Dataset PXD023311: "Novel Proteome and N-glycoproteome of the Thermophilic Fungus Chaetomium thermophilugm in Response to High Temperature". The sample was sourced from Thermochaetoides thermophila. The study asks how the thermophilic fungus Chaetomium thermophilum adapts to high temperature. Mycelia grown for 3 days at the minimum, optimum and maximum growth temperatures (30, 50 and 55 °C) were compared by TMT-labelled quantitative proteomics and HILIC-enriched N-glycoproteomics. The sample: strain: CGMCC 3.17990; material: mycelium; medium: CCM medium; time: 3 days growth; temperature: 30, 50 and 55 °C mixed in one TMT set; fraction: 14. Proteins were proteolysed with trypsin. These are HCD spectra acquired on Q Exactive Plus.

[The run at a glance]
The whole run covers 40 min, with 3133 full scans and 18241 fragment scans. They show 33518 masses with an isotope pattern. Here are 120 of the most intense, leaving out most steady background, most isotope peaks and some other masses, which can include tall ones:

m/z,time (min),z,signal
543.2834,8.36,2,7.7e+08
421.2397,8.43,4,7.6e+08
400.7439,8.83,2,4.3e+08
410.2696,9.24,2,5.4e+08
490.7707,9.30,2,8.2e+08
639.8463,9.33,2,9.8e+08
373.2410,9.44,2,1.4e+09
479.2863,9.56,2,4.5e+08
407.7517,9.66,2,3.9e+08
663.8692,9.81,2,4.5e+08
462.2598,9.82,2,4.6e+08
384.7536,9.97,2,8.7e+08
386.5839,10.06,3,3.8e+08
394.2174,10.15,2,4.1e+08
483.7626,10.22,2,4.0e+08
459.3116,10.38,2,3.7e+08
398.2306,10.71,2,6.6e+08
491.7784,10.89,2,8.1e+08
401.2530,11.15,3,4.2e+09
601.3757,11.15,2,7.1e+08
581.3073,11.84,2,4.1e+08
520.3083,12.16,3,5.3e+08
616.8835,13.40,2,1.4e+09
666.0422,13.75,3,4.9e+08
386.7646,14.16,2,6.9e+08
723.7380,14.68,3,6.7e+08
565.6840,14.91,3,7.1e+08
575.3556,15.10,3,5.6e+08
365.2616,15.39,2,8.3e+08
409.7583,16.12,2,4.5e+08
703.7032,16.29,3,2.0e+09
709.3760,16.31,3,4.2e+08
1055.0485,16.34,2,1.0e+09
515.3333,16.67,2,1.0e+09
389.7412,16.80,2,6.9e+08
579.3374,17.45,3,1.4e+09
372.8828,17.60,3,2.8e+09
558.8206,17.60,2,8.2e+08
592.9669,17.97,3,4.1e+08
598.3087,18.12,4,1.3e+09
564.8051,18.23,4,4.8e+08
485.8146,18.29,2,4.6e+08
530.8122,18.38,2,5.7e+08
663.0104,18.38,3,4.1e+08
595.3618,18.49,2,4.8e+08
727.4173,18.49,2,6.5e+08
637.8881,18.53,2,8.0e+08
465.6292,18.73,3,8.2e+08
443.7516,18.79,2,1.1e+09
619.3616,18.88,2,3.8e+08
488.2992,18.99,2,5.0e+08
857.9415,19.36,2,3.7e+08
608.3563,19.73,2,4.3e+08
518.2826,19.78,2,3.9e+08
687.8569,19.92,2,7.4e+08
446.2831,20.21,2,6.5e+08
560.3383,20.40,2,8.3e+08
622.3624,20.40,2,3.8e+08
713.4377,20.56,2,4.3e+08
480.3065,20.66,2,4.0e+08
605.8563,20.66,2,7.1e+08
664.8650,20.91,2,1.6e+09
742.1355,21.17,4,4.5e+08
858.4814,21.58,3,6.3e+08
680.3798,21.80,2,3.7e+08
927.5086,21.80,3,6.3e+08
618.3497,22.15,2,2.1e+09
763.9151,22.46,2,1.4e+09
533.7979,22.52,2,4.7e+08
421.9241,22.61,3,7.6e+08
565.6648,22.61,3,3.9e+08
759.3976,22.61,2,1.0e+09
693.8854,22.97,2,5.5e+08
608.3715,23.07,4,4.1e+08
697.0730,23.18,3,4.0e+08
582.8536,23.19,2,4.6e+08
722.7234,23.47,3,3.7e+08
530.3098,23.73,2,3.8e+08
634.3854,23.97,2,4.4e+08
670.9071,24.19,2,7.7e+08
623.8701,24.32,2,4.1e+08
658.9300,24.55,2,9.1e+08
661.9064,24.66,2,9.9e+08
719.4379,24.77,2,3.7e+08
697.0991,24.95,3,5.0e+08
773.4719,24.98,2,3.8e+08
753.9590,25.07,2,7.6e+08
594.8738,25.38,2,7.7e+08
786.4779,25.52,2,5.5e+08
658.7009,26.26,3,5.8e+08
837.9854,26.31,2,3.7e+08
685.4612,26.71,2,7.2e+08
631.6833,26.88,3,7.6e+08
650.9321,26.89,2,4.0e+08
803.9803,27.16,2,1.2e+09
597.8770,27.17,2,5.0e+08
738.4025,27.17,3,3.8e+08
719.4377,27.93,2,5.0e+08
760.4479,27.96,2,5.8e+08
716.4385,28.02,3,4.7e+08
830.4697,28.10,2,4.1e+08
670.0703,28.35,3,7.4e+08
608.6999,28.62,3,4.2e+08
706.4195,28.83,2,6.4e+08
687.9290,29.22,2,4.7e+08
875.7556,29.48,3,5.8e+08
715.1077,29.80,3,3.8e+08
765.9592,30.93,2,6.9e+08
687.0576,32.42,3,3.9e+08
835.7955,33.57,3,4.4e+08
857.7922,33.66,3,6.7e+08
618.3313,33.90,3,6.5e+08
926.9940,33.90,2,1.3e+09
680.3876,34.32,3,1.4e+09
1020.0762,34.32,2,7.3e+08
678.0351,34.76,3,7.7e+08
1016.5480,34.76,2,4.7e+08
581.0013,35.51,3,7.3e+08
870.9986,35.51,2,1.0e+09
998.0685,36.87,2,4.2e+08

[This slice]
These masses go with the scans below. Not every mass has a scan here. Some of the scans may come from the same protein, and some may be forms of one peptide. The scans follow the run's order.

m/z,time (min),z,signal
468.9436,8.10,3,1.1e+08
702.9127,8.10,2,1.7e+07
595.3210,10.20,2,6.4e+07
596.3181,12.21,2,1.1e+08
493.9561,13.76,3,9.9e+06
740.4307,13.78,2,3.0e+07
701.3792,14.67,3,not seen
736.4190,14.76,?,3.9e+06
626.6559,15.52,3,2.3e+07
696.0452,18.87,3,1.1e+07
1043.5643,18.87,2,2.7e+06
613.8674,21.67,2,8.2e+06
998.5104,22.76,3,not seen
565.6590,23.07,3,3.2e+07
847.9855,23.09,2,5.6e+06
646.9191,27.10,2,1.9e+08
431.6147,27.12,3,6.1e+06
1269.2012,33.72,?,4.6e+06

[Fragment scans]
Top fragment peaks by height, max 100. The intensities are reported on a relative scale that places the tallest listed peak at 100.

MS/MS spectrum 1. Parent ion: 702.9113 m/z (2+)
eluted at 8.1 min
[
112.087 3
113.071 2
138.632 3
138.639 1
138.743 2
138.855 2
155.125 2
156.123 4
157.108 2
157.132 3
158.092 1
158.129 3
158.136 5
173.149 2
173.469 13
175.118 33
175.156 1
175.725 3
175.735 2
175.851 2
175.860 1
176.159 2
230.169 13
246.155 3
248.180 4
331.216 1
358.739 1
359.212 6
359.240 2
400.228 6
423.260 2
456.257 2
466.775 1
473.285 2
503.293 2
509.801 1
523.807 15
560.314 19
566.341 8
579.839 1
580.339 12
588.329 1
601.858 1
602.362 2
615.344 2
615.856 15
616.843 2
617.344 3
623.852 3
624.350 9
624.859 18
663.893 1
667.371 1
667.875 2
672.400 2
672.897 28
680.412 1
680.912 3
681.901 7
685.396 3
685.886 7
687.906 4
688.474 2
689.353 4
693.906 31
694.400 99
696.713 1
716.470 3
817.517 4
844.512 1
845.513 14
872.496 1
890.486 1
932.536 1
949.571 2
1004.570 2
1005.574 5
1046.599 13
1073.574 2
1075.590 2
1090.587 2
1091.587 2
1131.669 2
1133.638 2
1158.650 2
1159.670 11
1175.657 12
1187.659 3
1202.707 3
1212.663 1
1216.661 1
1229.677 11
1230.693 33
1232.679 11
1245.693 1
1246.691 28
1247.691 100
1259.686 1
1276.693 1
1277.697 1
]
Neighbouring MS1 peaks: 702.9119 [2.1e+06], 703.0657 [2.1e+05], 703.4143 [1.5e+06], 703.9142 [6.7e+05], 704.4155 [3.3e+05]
Proposed sequence: (tmt)-EK(tmt)ESNLAR
Chance of being right: 0.99
Runners-up: n/a
Protein: Mitochondrial carrier protein (CTHT_0007260, G0RYM9, Chaetomium thermophilum)
Annotated peaks:
175.118	y1
246.155	y2
359.240	y3
473.285	y4
560.314	y5
689.353	y6
359.212	b1
716.470	b2
845.513	b3
932.536	b4
466.775	b4²⁺
1159.670	b6
580.339	b6²⁺
615.856	b7²⁺
157.108	y1-H2O
158.092	y1-NH3
456.257	y4-NH3
331.216	a1
688.474	a2
817.517	a3
1131.669	a6
693.906	parent-H2O²⁺
694.400	parent-NH3²⁺
112.087	R-NH3 immonium
230.169	tag ion

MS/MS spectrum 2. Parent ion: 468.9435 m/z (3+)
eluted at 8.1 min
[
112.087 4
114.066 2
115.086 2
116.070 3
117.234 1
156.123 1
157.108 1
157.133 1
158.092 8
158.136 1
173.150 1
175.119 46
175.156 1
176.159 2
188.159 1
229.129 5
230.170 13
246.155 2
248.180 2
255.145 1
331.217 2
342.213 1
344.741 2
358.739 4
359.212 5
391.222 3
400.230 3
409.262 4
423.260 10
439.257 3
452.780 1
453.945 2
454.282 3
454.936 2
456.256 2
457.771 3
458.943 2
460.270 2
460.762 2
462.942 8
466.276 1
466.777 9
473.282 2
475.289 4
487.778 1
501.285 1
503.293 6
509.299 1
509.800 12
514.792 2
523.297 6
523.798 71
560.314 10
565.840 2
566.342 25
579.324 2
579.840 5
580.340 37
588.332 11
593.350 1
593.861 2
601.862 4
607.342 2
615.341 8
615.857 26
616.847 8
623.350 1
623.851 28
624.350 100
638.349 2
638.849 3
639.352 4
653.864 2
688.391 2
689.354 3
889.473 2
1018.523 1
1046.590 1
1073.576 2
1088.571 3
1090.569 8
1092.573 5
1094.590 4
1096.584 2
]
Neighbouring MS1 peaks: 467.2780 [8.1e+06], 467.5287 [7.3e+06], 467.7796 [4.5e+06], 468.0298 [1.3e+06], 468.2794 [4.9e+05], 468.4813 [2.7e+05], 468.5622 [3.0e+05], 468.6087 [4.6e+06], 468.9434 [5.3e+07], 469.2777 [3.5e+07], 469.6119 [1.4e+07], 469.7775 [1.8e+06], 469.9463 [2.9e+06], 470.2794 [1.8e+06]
Same neutral mass as scan 1, in a different charge state and at about the same time. The peaks in common include that scan's b4²⁺, b6²⁺, b7²⁺, y1, y2, y4, y5 and y6.
Proposed sequence: (tmt)-EK(tmt)ESNLAR
Chance of being right: 0.99
Runners-up: n/a
Protein: Mitochondrial carrier protein (CTHT_0007260, G0RYM9, Chaetomium thermophilum)
Annotated peaks:
175.119	y1
246.155	y2
473.282	y4
560.314	y5
689.354	y6
359.212	b1
358.739	b2²⁺
423.260	b3²⁺
466.777	b4²⁺
1046.590	b5
523.798	b5²⁺
580.340	b6²⁺
615.857	b7²⁺
157.108	y1-H2O
158.092	y1-NH3
229.129	y2-NH3
342.213	y3-NH3
456.256	y4-NH3
457.771	b4-H2O²⁺
514.792	b5-H2O²⁺
607.342	b7-NH3²⁺
331.217	a1
462.942	parent-H2O³⁺
112.087	R-NH3 immonium
230.170	tag ion

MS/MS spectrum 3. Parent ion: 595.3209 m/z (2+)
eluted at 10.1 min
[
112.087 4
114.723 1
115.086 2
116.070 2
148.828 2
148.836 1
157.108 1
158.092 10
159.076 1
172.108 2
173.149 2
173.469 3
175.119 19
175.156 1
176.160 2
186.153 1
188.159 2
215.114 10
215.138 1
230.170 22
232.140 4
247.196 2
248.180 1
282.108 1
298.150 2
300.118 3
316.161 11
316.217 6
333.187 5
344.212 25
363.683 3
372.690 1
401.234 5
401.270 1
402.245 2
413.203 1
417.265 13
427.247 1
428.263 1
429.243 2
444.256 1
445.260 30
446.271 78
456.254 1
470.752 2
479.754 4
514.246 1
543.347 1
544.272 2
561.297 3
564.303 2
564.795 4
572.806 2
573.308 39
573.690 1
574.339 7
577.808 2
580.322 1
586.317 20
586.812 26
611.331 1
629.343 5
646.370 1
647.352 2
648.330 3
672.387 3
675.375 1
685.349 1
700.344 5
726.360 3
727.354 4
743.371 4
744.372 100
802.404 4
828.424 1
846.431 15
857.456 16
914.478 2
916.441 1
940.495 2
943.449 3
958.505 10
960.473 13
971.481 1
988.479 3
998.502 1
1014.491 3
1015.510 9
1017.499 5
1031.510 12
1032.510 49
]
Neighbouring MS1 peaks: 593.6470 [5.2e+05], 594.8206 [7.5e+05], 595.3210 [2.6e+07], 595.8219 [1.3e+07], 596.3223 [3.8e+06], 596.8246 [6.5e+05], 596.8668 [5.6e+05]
Proposed sequence: (tmt)-NTPSDITGR
Chance of being right: 0.99
Runners-up: n/a
Protein: Nudix hydrolase domain-containing protein (CTHT_0033940, G0S626, Chaetomium thermophilum)
Annotated peaks:
175.119	y1
232.140	y2
333.187	y3
446.271	y4
561.297	y5
648.330	y6
846.431	y8
344.212	b1
445.260	b2
629.343	b4
744.372	b5
857.456	b6
958.505	b7
157.108	y1-H2O
158.092	y1-NH3
215.114	y2-NH3
316.161	y3-NH3
428.263	y4-H2O
429.243	y4-NH3
544.272	y5-NH3
828.424	y8-H2O
427.247	b2-H2O
611.331	b4-H2O
726.360	b5-H2O
940.495	b7-H2O
998.502	b8-NH3
316.217	a1
417.265	a2
586.317	parent-H2O²⁺
586.812	parent-NH3²⁺
159.076	int. TG
215.138	int. IT
282.108	int. PSD-H2O
300.118	int. PSD
413.203	int. PSDI
514.246	int. PSDIT
112.087	R-NH3 immonium
230.170	tag ion

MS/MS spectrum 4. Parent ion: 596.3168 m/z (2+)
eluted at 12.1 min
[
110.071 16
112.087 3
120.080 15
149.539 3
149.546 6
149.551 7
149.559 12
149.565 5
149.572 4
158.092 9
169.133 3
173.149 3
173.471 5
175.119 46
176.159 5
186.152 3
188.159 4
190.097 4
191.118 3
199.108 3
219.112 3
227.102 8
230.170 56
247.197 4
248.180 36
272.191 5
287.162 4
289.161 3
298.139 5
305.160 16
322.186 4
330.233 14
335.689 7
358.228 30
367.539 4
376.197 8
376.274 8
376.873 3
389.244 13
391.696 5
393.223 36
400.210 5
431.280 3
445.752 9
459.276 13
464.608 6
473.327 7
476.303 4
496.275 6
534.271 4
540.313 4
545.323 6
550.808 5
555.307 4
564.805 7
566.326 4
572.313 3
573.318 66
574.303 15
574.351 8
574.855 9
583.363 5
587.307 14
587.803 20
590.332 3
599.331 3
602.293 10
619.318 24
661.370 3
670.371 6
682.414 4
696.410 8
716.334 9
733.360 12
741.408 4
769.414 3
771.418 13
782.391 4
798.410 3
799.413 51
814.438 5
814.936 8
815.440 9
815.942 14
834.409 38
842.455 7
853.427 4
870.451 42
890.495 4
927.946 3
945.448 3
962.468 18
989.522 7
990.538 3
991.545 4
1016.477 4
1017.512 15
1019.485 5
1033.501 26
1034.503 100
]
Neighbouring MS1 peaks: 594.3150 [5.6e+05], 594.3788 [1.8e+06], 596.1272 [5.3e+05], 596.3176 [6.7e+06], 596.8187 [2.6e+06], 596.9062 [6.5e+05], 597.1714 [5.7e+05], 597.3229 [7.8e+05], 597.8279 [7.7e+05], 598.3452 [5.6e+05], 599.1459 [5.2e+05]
Proposed sequence: (tmt)-QTNPEAFR
Chance of being right: 0.99
Runners-up: n/a
Protein: Mitochondrial carrier protein (CTHT_0007260, G0RYM9, Chaetomium thermophilum)
Annotated peaks:
175.119	y1
322.186	y2
393.223	y3
619.318	y5
733.360	y6
834.409	y7
358.228	b1
459.276	b2
573.318	b3
670.371	b4
799.413	b5
870.451	b6
1017.512	b7
158.092	y1-NH3
305.160	y2-NH3
376.197	y3-NH3
602.293	y5-NH3
716.334	y6-NH3
555.307	b3-H2O
782.391	b5-NH3
853.427	b6-NH3
330.233	a1
431.280	a2
545.323	a3
771.418	a5
842.455	a6
989.522	a7
587.307	parent-H2O²⁺
587.803	parent-NH3²⁺
191.118	int. AF-CO
199.108	int. PE-CO
219.112	int. AF
227.102	int. PE
298.139	int. PEA
112.087	R-NH3 immonium
120.080	F immonium
230.170	tag ion

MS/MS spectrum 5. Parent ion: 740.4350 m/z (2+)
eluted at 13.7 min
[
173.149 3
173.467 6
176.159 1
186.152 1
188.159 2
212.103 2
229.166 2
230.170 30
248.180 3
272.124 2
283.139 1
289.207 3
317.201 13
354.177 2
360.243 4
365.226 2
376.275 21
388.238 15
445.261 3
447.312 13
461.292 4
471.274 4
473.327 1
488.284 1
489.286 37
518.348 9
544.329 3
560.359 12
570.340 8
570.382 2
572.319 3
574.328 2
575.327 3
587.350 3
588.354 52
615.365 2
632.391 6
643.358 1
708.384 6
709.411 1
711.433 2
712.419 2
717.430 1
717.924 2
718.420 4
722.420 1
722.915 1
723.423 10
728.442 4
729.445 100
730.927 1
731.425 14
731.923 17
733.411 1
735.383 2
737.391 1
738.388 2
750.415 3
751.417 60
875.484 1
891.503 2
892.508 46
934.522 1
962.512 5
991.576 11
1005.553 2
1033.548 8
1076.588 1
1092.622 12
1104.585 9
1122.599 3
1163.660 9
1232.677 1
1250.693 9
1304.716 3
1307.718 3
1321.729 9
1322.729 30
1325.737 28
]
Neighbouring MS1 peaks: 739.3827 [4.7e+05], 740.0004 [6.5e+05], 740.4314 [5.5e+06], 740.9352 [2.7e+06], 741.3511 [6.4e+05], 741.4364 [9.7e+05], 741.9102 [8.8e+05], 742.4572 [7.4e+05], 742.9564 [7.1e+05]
Proposed sequence: (tmt)-SATVYPNAAK(tmt)
Chance of being right: 0.90
Runners-up: n/a
Protein: Nucleoporin NUP145 (NUP145, G0SAK3, Chaetomium thermophilum)
Annotated peaks:
376.275	y1
447.312	y2
518.348	y3
632.391	y4
729.445	y5
365.226	y5²⁺
892.508	y6
991.576	y7
1092.622	y8
1163.660	y9
317.201	b1
388.238	b2
489.286	b3
588.354	b4
751.417	b5
962.512	b7
1033.548	b8
1104.585	b9
615.365	y4-NH3
712.419	y5-NH3
875.484	y6-NH3
471.274	b3-H2O
570.340	b4-H2O
733.411	b5-H2O
289.207	a1
360.243	a2
461.292	a3
560.359	a4
723.423	a5
934.522	a7
1005.553	a8
1076.588	a9
731.425	parent-H2O²⁺
731.923	parent-NH3²⁺
212.103	int. PN
283.139	int. PNA
354.177	int. PNAA
230.170	tag ion

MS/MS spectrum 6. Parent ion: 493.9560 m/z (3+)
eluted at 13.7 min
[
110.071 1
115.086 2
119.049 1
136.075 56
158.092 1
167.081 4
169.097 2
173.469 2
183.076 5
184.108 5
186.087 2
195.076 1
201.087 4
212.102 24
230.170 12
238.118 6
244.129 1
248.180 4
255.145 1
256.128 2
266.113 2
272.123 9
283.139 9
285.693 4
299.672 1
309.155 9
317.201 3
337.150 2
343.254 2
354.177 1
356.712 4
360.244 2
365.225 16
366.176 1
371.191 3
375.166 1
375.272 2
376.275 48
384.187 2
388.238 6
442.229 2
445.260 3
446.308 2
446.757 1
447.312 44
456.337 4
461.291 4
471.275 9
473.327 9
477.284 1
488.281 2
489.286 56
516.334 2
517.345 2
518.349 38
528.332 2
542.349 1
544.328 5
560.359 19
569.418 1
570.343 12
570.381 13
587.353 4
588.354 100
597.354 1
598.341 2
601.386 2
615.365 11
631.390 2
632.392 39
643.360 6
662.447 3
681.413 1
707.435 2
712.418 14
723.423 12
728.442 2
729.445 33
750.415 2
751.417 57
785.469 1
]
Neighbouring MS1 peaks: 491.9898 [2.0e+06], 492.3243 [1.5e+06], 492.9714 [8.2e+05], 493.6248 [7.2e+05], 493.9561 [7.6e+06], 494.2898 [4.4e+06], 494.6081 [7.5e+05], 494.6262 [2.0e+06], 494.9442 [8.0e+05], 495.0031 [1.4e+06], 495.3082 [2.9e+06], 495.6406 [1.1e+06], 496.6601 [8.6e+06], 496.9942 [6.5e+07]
Same neutral mass as scan 5, at another charge and at about the same time. Recurring here: scan 5's b4, b5, y1, y2, y3, y4, y5 and y5²⁺.
Proposed sequence: (tmt)-SATVYPNAAK(tmt)
Chance of being right: 0.99
Runners-up: n/a
Protein: Nucleoporin NUP145 (NUP145, G0SAK3, Chaetomium thermophilum)
Annotated peaks:
376.275	y1
447.312	y2
518.349	y3
632.392	y4
729.445	y5
365.225	y5²⁺
446.757	y6²⁺
317.201	b1
388.238	b2
489.286	b3
588.354	b4
751.417	b5
615.365	y4-NH3
712.418	y5-NH3
356.712	y5-NH3²⁺
471.275	b3-H2O
570.343	b4-H2O
360.244	a2
461.291	a3
560.359	a4
723.423	a5
488.281	parent-NH3³⁺
158.092	int. NA-CO
184.108	int. PN-CO
186.087	int. NA
212.102	int. PN
283.139	int. PNA
354.177	int. PNAA
375.166	int. YPN
136.075	Y immonium
230.170	tag ion

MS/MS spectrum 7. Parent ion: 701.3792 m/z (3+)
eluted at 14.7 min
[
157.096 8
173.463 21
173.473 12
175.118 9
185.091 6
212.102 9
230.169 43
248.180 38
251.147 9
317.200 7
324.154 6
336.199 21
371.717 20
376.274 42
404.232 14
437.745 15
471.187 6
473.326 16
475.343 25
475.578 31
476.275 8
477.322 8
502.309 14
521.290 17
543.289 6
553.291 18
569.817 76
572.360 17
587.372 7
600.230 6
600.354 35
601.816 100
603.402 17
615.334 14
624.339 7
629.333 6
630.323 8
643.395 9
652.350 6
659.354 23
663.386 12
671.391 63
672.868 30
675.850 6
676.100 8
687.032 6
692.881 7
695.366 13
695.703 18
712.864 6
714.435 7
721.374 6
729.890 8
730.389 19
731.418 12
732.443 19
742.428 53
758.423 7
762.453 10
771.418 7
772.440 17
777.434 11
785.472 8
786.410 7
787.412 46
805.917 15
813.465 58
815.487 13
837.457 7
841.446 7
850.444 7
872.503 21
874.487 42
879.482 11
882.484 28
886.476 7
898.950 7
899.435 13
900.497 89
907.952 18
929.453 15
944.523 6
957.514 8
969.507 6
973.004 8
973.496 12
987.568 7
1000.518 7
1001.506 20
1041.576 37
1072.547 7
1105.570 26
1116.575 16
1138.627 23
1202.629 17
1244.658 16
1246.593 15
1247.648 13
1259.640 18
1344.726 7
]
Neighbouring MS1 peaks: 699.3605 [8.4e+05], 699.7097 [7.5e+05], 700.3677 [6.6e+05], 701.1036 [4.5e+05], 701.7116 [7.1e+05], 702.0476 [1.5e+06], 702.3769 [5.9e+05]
Proposed sequence: (tmt)-SSPVAAASPPEM(ox)EQVK(tmt)
Chance of being right: 0.99
Runners-up: n/a
Protein: Nucleoporin NUP145 (NUP145, G0SAK3, Chaetomium thermophilum)
Annotated peaks:
376.274	y1
475.343	y2
603.402	y3
732.443	y4
879.482	y5
1105.570	y7
553.291	y7²⁺
1202.629	y8
601.816	y8²⁺
317.200	b1
404.232	b2
600.354	b4
671.391	b5
742.428	b6
813.465	b7
900.497	b8
714.435	y4-H2O
944.523	y6-CH4SO
1041.576	y7-CH4SO
521.290	y7-CH4SO²⁺
1138.627	y8-CH4SO
569.817	y8-CH4SO²⁺
882.484	b8-H2O
572.360	a4
643.395	a5
785.472	a7
872.503	a8
695.366	parent-H2O³⁺
695.703	parent-NH3³⁺
324.154	int. PPE
471.187	int. PPEM(ox)
600.230	int. PPEM(ox)E
230.169	tag ion

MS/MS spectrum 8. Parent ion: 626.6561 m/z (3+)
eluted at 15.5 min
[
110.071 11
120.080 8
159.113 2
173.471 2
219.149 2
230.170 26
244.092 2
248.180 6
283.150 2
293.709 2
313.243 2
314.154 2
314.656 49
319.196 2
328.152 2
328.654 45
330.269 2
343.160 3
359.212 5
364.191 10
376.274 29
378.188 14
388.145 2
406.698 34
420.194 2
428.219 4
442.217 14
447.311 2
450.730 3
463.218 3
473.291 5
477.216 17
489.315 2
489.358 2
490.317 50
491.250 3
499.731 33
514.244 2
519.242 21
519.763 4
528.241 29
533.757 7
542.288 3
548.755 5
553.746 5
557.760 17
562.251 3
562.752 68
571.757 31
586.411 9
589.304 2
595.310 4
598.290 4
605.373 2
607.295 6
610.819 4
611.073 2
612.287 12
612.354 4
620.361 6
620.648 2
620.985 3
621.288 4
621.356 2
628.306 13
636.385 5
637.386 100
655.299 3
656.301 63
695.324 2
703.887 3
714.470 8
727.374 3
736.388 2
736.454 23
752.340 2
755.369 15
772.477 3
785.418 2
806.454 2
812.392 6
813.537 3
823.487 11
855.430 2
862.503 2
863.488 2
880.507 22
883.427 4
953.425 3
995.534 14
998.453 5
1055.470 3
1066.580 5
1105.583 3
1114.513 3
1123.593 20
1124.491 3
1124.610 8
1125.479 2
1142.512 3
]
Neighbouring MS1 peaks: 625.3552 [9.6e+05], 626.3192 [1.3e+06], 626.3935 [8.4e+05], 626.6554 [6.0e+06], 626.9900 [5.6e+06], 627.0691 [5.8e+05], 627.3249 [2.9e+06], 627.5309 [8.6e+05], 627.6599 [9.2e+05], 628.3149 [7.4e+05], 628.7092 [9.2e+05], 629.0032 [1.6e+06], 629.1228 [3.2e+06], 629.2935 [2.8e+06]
Proposed sequence: (tmt)-EC(cam)HVGADGSVFNK(tmt)
Chance of being right: 0.99
Runners-up: n/a
Protein: Phosphotransferase (CTHT_0057190, G0SCG9, Chaetomium thermophilum)
Annotated peaks:
376.274	y1
490.317	y2
637.386	y3
319.196	y3²⁺
736.454	y4
823.487	y5
880.507	y6
995.534	y7
1066.580	y8
1123.593	y9
359.212	b1
519.242	b2
656.301	b3
328.654	b3²⁺
755.369	b4
378.188	b4²⁺
812.392	b5
406.698	b5²⁺
883.427	b6
442.217	b6²⁺
998.453	b7
499.731	b7²⁺
1055.470	b8
528.241	b8²⁺
1142.512	b9
571.757	b9²⁺
621.288	b10²⁺
473.291	y2-NH3
620.361	y3-NH3
806.454	y5-NH3
862.503	y6-H2O
863.488	y6-NH3
1105.583	y9-H2O
1124.491	b9-H2O
562.752	b9-H2O²⁺
612.287	b10-H2O²⁺
491.250	a2
628.306	a3
727.374	a4
855.430	a6
1114.513	a9
620.648	parent-H2O³⁺
620.985	parent-NH3³⁺
244.092	int. GAD
343.160	int. VGAD
110.071	H immonium
120.080	F immonium
230.170	tag ion

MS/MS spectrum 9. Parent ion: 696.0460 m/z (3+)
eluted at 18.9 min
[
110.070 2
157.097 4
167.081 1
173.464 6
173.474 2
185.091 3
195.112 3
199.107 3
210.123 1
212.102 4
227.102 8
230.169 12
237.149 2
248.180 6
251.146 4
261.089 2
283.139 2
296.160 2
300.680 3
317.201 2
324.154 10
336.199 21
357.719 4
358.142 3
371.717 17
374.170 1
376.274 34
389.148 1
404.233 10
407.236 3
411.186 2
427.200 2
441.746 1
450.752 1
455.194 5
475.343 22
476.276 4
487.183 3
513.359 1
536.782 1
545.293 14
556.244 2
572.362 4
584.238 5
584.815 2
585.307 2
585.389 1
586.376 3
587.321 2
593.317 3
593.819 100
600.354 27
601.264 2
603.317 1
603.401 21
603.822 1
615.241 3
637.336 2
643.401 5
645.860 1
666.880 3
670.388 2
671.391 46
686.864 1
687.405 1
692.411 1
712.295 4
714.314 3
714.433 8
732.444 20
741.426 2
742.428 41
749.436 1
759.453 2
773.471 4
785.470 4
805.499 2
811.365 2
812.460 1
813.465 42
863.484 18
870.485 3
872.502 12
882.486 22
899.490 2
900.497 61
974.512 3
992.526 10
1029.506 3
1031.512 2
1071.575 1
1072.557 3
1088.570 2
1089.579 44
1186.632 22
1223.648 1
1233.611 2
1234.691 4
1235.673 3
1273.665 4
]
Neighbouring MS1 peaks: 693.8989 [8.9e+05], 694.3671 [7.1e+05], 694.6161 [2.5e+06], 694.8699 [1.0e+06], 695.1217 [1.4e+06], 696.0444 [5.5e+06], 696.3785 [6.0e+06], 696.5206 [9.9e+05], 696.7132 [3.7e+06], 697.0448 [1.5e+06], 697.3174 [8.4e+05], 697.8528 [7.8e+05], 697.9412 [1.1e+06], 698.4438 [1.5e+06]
Against scan 7, this peptide measures about 16.00 Da lighter. The peaks in common include scan 7's b5, b6, b7, b8, y1, y2, y3 and y4. Moved by the same mass, divided by the ion's charge: that scan's y5 to 863.484, y7 to 1089.579, y7²⁺ to 545.293, y8 to 1186.632, y8²⁺ to 593.819.
Proposed sequence: (tmt)-SSPVAAASPPEMEQVK(tmt)
Chance of being right: 0.99
Runners-up: n/a
Protein: Nucleoporin NUP145 (NUP145, G0SAK3, Chaetomium thermophilum)
Annotated peaks:
376.274	y1
475.343	y2
603.401	y3
732.444	y4
863.484	y5
992.526	y6
1089.579	y7
545.293	y7²⁺
1186.632	y8
593.819	y8²⁺
1273.665	y9
637.336	y9²⁺
317.201	b1
404.233	b2
600.354	b4
671.391	b5
742.428	b6
813.465	b7
900.497	b8
1223.648	b11
585.389	y3-H2O
586.376	y3-NH3
714.433	y4-H2O
357.719	y4-H2O²⁺
974.512	y6-H2O
1071.575	y7-H2O
1072.557	y7-NH3
536.782	y7-NH3²⁺
584.815	y8-H2O²⁺
585.307	y8-NH3²⁺
882.486	b8-H2O
572.362	a4
785.470	a7
872.502	a8
157.097	int. SP-CO
167.081	int. SP-H2O
185.091	int. SP
195.112	int. PP
199.107	int. PE-CO
227.102	int. PE
261.089	int. EM
324.154	int. PPE
358.142	int. PEM
389.148	int. MEQ
411.186	int. SPPE
455.194	int. PPEM
487.183	int. PEME
584.238	int. PPEME
615.241	int. PEMEQ
712.295	int. PPEMEQ
714.314	int. PEMEQV
230.169	tag ion

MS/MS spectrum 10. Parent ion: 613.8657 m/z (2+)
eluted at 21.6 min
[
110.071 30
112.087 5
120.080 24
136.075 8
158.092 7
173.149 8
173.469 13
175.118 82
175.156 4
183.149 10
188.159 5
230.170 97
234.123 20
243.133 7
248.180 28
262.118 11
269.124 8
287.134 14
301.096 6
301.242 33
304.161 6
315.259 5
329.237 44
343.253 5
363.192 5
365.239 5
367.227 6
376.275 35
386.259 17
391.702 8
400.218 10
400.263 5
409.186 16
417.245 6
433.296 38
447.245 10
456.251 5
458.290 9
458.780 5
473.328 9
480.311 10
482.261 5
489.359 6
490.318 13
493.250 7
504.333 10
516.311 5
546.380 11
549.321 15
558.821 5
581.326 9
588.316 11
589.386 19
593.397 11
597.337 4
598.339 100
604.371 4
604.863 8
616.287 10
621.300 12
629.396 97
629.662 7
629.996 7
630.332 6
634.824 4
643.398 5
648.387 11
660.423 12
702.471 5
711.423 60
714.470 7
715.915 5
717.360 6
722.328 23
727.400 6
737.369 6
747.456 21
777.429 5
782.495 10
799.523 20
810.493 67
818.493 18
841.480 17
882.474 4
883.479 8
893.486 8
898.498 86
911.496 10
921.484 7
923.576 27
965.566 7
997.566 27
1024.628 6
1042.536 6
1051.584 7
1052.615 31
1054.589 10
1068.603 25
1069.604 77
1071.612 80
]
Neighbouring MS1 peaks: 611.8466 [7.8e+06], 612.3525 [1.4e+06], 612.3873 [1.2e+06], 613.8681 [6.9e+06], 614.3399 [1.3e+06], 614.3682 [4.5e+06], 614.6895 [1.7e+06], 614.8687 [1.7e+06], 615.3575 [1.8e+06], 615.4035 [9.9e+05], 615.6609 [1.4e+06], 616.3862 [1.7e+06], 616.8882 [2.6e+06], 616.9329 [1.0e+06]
Proposed sequence: (tmt)-VGPDLVIER
Chance of being right: 0.99
Runners-up: n/a
Protein: Nucleoporin NUP145 (NUP145, G0SAK3, Chaetomium thermophilum)
Annotated peaks:
175.118	y1
304.161	y2
417.245	y3
516.311	y4
629.396	y5
841.480	y7
898.498	y8
329.237	b1
386.259	b2
598.339	b4
711.423	b5
810.493	b6
923.576	b7
1052.615	b8
158.092	y1-NH3
287.134	y2-NH3
400.218	y3-NH3
727.400	y6-NH3
301.242	a1
782.495	a6
1024.628	a8
604.863	parent-H2O²⁺
243.133	int. IE
112.087	R-NH3 immonium
230.170	tag ion
Probable second peptide in the scan: (tmt)-HLLC(cam)GTMPIVNK(tmt) (3+), giving y1 376.275, b2 480.311, y2 490.318, y3 589.386, b3 593.397, y4 702.471, y5 799.523, b6 911.496, b7 1042.536

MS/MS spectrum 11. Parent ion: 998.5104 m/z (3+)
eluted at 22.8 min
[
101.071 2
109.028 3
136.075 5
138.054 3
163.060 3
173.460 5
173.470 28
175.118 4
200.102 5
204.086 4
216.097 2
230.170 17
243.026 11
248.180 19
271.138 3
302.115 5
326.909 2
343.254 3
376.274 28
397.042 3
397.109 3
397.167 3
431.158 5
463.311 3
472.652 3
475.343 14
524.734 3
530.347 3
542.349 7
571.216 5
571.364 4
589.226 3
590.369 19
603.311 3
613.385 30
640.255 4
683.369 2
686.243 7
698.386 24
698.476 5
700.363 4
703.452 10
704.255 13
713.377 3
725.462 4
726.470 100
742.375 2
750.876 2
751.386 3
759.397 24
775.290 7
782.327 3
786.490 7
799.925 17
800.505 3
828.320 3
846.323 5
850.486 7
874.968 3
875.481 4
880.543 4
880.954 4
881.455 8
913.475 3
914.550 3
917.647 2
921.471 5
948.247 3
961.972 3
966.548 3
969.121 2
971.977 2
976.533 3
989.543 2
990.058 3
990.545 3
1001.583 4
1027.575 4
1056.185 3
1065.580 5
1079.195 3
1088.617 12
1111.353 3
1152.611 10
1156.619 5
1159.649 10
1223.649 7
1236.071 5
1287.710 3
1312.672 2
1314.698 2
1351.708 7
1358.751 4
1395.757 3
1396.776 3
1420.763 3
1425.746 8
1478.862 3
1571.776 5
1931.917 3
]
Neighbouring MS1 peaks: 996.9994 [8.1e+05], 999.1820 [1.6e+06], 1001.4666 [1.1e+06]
Proposed sequence: (tmt)-IAQALPGM(ox)EGTDAAAQASSQM(ox)IDVK(tmt)
Chance of being right: 0.99
Runners-up: n/a
Protein: Putative GTP-binding protein (CTHT_0039390, G0S496, Chaetomium thermophilum)
Annotated peaks:
376.274	y1
475.343	y2
590.369	y3
703.452	y4
850.486	y5
1065.580	y7
1152.611	y8
1223.649	y9
1351.708	y10
343.254	b1
542.349	b3
613.385	b4
726.470	b5
880.543	b7
1027.575	b8
1156.619	b9
1314.698	b11
1571.776	b14
786.490	y5-CH4SO
914.550	y6-CH4SO
1001.583	y7-CH4SO
1088.617	y8-CH4SO
1159.649	y9-CH4SO
1287.710	y10-CH4SO
1358.751	y11-CH4SO
698.476	a5
271.138	int. AQA
302.115	int. PGM(ox)
431.158	int. PGM(ox)E
589.226	int. PGM(ox)EGT
101.071	Q immonium
230.170	tag ion

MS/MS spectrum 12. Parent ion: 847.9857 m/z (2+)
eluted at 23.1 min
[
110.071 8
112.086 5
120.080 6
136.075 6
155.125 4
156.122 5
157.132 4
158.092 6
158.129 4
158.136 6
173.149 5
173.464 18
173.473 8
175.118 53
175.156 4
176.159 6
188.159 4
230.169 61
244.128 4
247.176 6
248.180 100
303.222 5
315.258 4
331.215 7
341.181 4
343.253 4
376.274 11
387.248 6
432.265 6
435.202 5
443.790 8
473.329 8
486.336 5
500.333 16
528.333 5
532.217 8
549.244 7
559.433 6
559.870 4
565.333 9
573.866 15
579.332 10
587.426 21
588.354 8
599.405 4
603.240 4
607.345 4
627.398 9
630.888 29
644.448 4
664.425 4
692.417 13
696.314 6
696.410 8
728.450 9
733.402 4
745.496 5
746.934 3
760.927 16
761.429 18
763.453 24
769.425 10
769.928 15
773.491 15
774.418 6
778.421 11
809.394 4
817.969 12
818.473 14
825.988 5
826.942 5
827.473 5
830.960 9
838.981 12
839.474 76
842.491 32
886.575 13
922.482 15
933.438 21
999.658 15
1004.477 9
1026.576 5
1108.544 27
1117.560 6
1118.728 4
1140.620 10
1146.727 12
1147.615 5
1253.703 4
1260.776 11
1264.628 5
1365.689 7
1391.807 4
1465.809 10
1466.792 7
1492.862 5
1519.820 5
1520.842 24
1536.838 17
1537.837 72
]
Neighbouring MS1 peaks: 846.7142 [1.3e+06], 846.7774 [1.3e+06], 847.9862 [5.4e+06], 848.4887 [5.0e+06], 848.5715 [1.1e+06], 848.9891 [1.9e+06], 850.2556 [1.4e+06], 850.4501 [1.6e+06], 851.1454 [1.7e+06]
Proposed sequence: (tmt)-K(tmt)GELLFNMER
Chance of being right: 0.99
Runners-up: n/a
Protein: Nudix hydrolase domain-containing protein (CTHT_0033940, G0S626, Chaetomium thermophilum)
Annotated peaks:
175.118	y1
435.202	y3
549.244	y4
696.314	y5
809.394	y6
922.482	y7
1108.544	y9
587.426	b1
644.448	b2
773.491	b3
886.575	b4
999.658	b5
500.333	b5²⁺
1146.727	b6
573.866	b6²⁺
1260.776	b7
630.888	b7²⁺
1391.807	b8
696.410	b8²⁺
1520.842	b9
760.927	b9²⁺
158.092	y1-NH3
532.217	y4-NH3
559.433	a1
745.496	a3
1118.728	a6
1492.862	a9
838.981	parent-H2O²⁺
839.474	parent-NH3²⁺
112.086	R-NH3 immonium
120.080	F immonium
230.169	tag ion
761.429	b9²⁺ 13C

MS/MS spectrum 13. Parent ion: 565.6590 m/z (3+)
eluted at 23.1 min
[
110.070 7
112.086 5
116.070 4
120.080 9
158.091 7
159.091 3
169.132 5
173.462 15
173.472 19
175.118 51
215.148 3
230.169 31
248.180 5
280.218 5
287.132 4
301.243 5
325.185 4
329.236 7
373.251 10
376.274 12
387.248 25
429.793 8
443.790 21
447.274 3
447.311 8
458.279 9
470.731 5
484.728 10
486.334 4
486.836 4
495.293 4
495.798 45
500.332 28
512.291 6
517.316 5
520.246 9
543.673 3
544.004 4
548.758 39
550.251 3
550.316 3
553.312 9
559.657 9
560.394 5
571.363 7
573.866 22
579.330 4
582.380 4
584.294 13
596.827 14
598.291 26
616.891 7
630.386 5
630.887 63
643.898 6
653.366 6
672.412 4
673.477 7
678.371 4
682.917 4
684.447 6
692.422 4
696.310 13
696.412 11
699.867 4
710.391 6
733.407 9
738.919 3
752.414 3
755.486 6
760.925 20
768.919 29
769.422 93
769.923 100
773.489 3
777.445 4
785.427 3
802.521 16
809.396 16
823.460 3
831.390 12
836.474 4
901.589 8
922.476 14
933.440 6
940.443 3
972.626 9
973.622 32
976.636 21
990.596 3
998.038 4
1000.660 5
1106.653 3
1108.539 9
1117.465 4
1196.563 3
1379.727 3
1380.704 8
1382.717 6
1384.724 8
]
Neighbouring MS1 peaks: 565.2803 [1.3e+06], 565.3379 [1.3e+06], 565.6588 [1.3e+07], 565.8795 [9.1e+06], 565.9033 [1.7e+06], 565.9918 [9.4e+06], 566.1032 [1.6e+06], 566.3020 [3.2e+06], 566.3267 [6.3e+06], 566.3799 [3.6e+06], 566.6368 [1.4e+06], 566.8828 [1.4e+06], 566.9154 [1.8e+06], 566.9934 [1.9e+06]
Same neutral mass as scan 12, in a different charge state and at about the same time. Shared peaks include scan 12's b7²⁺, b8²⁺, b9²⁺, y1, y5, y6, y7 and y9.
Proposed sequence: (tmt)-K(tmt)GELLFNMER
Chance of being right: 0.99
Runners-up: n/a
Protein: Nudix hydrolase domain-containing protein (CTHT_0033940, G0S626, Chaetomium thermophilum)
Annotated peaks:
175.118	y1
696.310	y5
809.396	y6
922.476	y7
1108.539	y9
773.489	b3
387.248	b3²⁺
443.790	b4²⁺
500.332	b5²⁺
573.866	b6²⁺
630.887	b7²⁺
696.412	b8²⁺
760.925	b9²⁺
158.091	y1-NH3
287.132	y2-NH3
755.486	b3-H2O
752.414	b9-NH3²⁺
559.657	parent-H2O³⁺
112.086	R-NH3 immonium
120.080	F immonium
230.169	tag ion

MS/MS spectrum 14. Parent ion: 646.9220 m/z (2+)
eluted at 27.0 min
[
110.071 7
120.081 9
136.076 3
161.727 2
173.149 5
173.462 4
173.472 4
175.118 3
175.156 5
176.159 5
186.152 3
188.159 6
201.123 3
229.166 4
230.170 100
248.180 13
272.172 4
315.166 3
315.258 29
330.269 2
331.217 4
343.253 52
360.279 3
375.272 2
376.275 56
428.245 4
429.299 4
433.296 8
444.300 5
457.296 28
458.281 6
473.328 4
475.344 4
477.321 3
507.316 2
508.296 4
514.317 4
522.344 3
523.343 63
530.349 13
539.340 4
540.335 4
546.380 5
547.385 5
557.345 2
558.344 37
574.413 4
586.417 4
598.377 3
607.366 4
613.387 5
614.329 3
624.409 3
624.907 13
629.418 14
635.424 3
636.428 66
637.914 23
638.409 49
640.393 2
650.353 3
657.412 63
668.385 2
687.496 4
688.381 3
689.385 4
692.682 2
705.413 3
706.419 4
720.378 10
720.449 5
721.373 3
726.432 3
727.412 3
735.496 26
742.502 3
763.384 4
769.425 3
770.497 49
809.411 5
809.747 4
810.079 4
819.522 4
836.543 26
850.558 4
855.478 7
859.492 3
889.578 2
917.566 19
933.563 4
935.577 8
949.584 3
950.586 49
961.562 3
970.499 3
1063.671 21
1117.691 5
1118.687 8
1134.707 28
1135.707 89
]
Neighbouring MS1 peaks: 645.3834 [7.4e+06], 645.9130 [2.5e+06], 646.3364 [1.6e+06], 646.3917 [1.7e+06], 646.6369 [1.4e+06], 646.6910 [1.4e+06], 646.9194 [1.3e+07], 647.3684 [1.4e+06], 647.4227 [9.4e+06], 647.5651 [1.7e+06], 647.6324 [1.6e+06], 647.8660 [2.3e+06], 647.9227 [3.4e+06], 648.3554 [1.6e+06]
Proposed sequence: (tmt)-LNTVIFK(tmt)
Chance of being right: 0.99
Runners-up: n/a
Protein: Mitochondrial carrier protein (CTHT_0007260, G0RYM9, Chaetomium thermophilum)
Annotated peaks:
376.275	y1
523.343	y2
636.428	y3
735.496	y4
836.543	y5
950.586	y6
343.253	b1
457.296	b2
558.344	b3
657.412	b4
770.497	b5
917.566	b6
819.522	y5-NH3
933.563	y6-NH3
540.335	b3-H2O
315.258	a1
429.299	a2
530.349	a3
629.418	a4
742.502	a5
637.914	parent-H2O²⁺
638.409	parent-NH3²⁺
201.123	int. TV
315.166	int. NTV
120.081	F immonium
230.170	tag ion

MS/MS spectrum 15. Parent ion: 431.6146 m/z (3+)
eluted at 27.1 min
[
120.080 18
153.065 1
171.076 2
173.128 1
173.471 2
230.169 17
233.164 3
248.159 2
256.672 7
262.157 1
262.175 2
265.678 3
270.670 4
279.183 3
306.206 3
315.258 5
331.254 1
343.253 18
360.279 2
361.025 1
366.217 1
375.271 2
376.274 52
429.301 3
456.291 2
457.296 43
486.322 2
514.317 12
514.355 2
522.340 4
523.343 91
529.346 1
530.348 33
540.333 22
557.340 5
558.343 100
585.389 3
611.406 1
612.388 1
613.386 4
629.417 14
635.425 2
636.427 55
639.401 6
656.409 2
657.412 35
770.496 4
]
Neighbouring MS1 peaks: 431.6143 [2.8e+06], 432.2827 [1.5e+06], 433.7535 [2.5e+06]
Same neutral mass as scan 14, at another charge and at about the same time. Recurring here: that scan's b1, b2, b3, b4, b5, y1, y2 and y3.
Proposed sequence: (tmt)-LNTVIFK(tmt)
Chance of being right: 0.99
Runners-up: n/a
Protein: Mitochondrial carrier protein (CTHT_0007260, G0RYM9, Chaetomium thermophilum)
Annotated peaks:
376.274	y1
523.343	y2
262.175	y2²⁺
636.427	y3
343.253	b1
457.296	b2
558.343	b3
657.412	b4
770.496	b5
540.333	b3-H2O
639.401	b4-H2O
315.258	a1
429.301	a2
530.348	a3
629.417	a4
120.080	F immonium
230.169	tag ion

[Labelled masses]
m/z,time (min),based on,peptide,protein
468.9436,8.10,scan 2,(tmt)-EK(tmt)ESNLAR,Mitochondrial carrier protein (G0RYM9)
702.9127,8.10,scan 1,(tmt)-EK(tmt)ESNLAR,Mitochondrial carrier protein (G0RYM9)
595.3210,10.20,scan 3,(tmt)-NTPSDITGR,Nudix hydrolase domain-containing protein (G0S626)
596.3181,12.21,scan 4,(tmt)-QTNPEAFR,Mitochondrial carrier protein (G0RYM9)
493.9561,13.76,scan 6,(tmt)-SATVYPNAAK(tmt),NUP145
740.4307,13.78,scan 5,(tmt)-SATVYPNAAK(tmt),NUP145
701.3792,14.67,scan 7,(tmt)-SSPVAAASPPEM(ox)EQVK(tmt),NUP145
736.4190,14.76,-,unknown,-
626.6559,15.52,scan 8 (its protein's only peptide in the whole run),(tmt)-EC(cam)HVGADGSVFNK(tmt),Phosphotransferase (G0SCG9) (rests on one peptide)
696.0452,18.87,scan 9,(tmt)-SSPVAAASPPEMEQVK(tmt),NUP145
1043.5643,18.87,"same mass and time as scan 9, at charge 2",(tmt)-SSPVAAASPPEMEQVK(tmt),NUP145
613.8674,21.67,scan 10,(tmt)-VGPDLVIER,NUP145
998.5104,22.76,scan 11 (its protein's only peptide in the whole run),(tmt)-IAQALPGM(ox)EGTDAAAQASSQM(ox)IDVK(tmt),Putative GTP-binding protein (G0S496) (rests on one peptide)
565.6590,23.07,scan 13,(tmt)-K(tmt)GELLFNMER,Nudix hydrolase domain-containing protein (G0S626)
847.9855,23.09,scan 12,(tmt)-K(tmt)GELLFNMER,Nudix hydrolase domain-containing protein (G0S626)
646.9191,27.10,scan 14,(tmt)-LNTVIFK(tmt),Mitochondrial carrier protein (G0RYM9)
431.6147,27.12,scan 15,(tmt)-LNTVIFK(tmt),Mitochondrial carrier protein (G0RYM9)
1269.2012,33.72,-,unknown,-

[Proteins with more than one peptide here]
- Scans 1, 2, 4, 14 and 15: 3 peptides of Mitochondrial carrier protein (CTHT_0007260, G0RYM9, Chaetomium thermophilum). These scans cover residues 12-19, 57-63 and 153-160 of its 305 residues.
- Scans 3, 12 and 13: 2 peptides of Nudix hydrolase domain-containing protein (CTHT_0033940, G0S626, Chaetomium thermophilum). These scans cover residues 61-69 and 125-134 of its 349 residues.
- Scans 5, 6, 7, 9 and 10: 3 peptides of Nucleoporin NUP145 (NUP145, G0SAK3, Chaetomium thermophilum). These scans cover residues 814-829, 920-929 and 1670-1678 of its 1793 residues.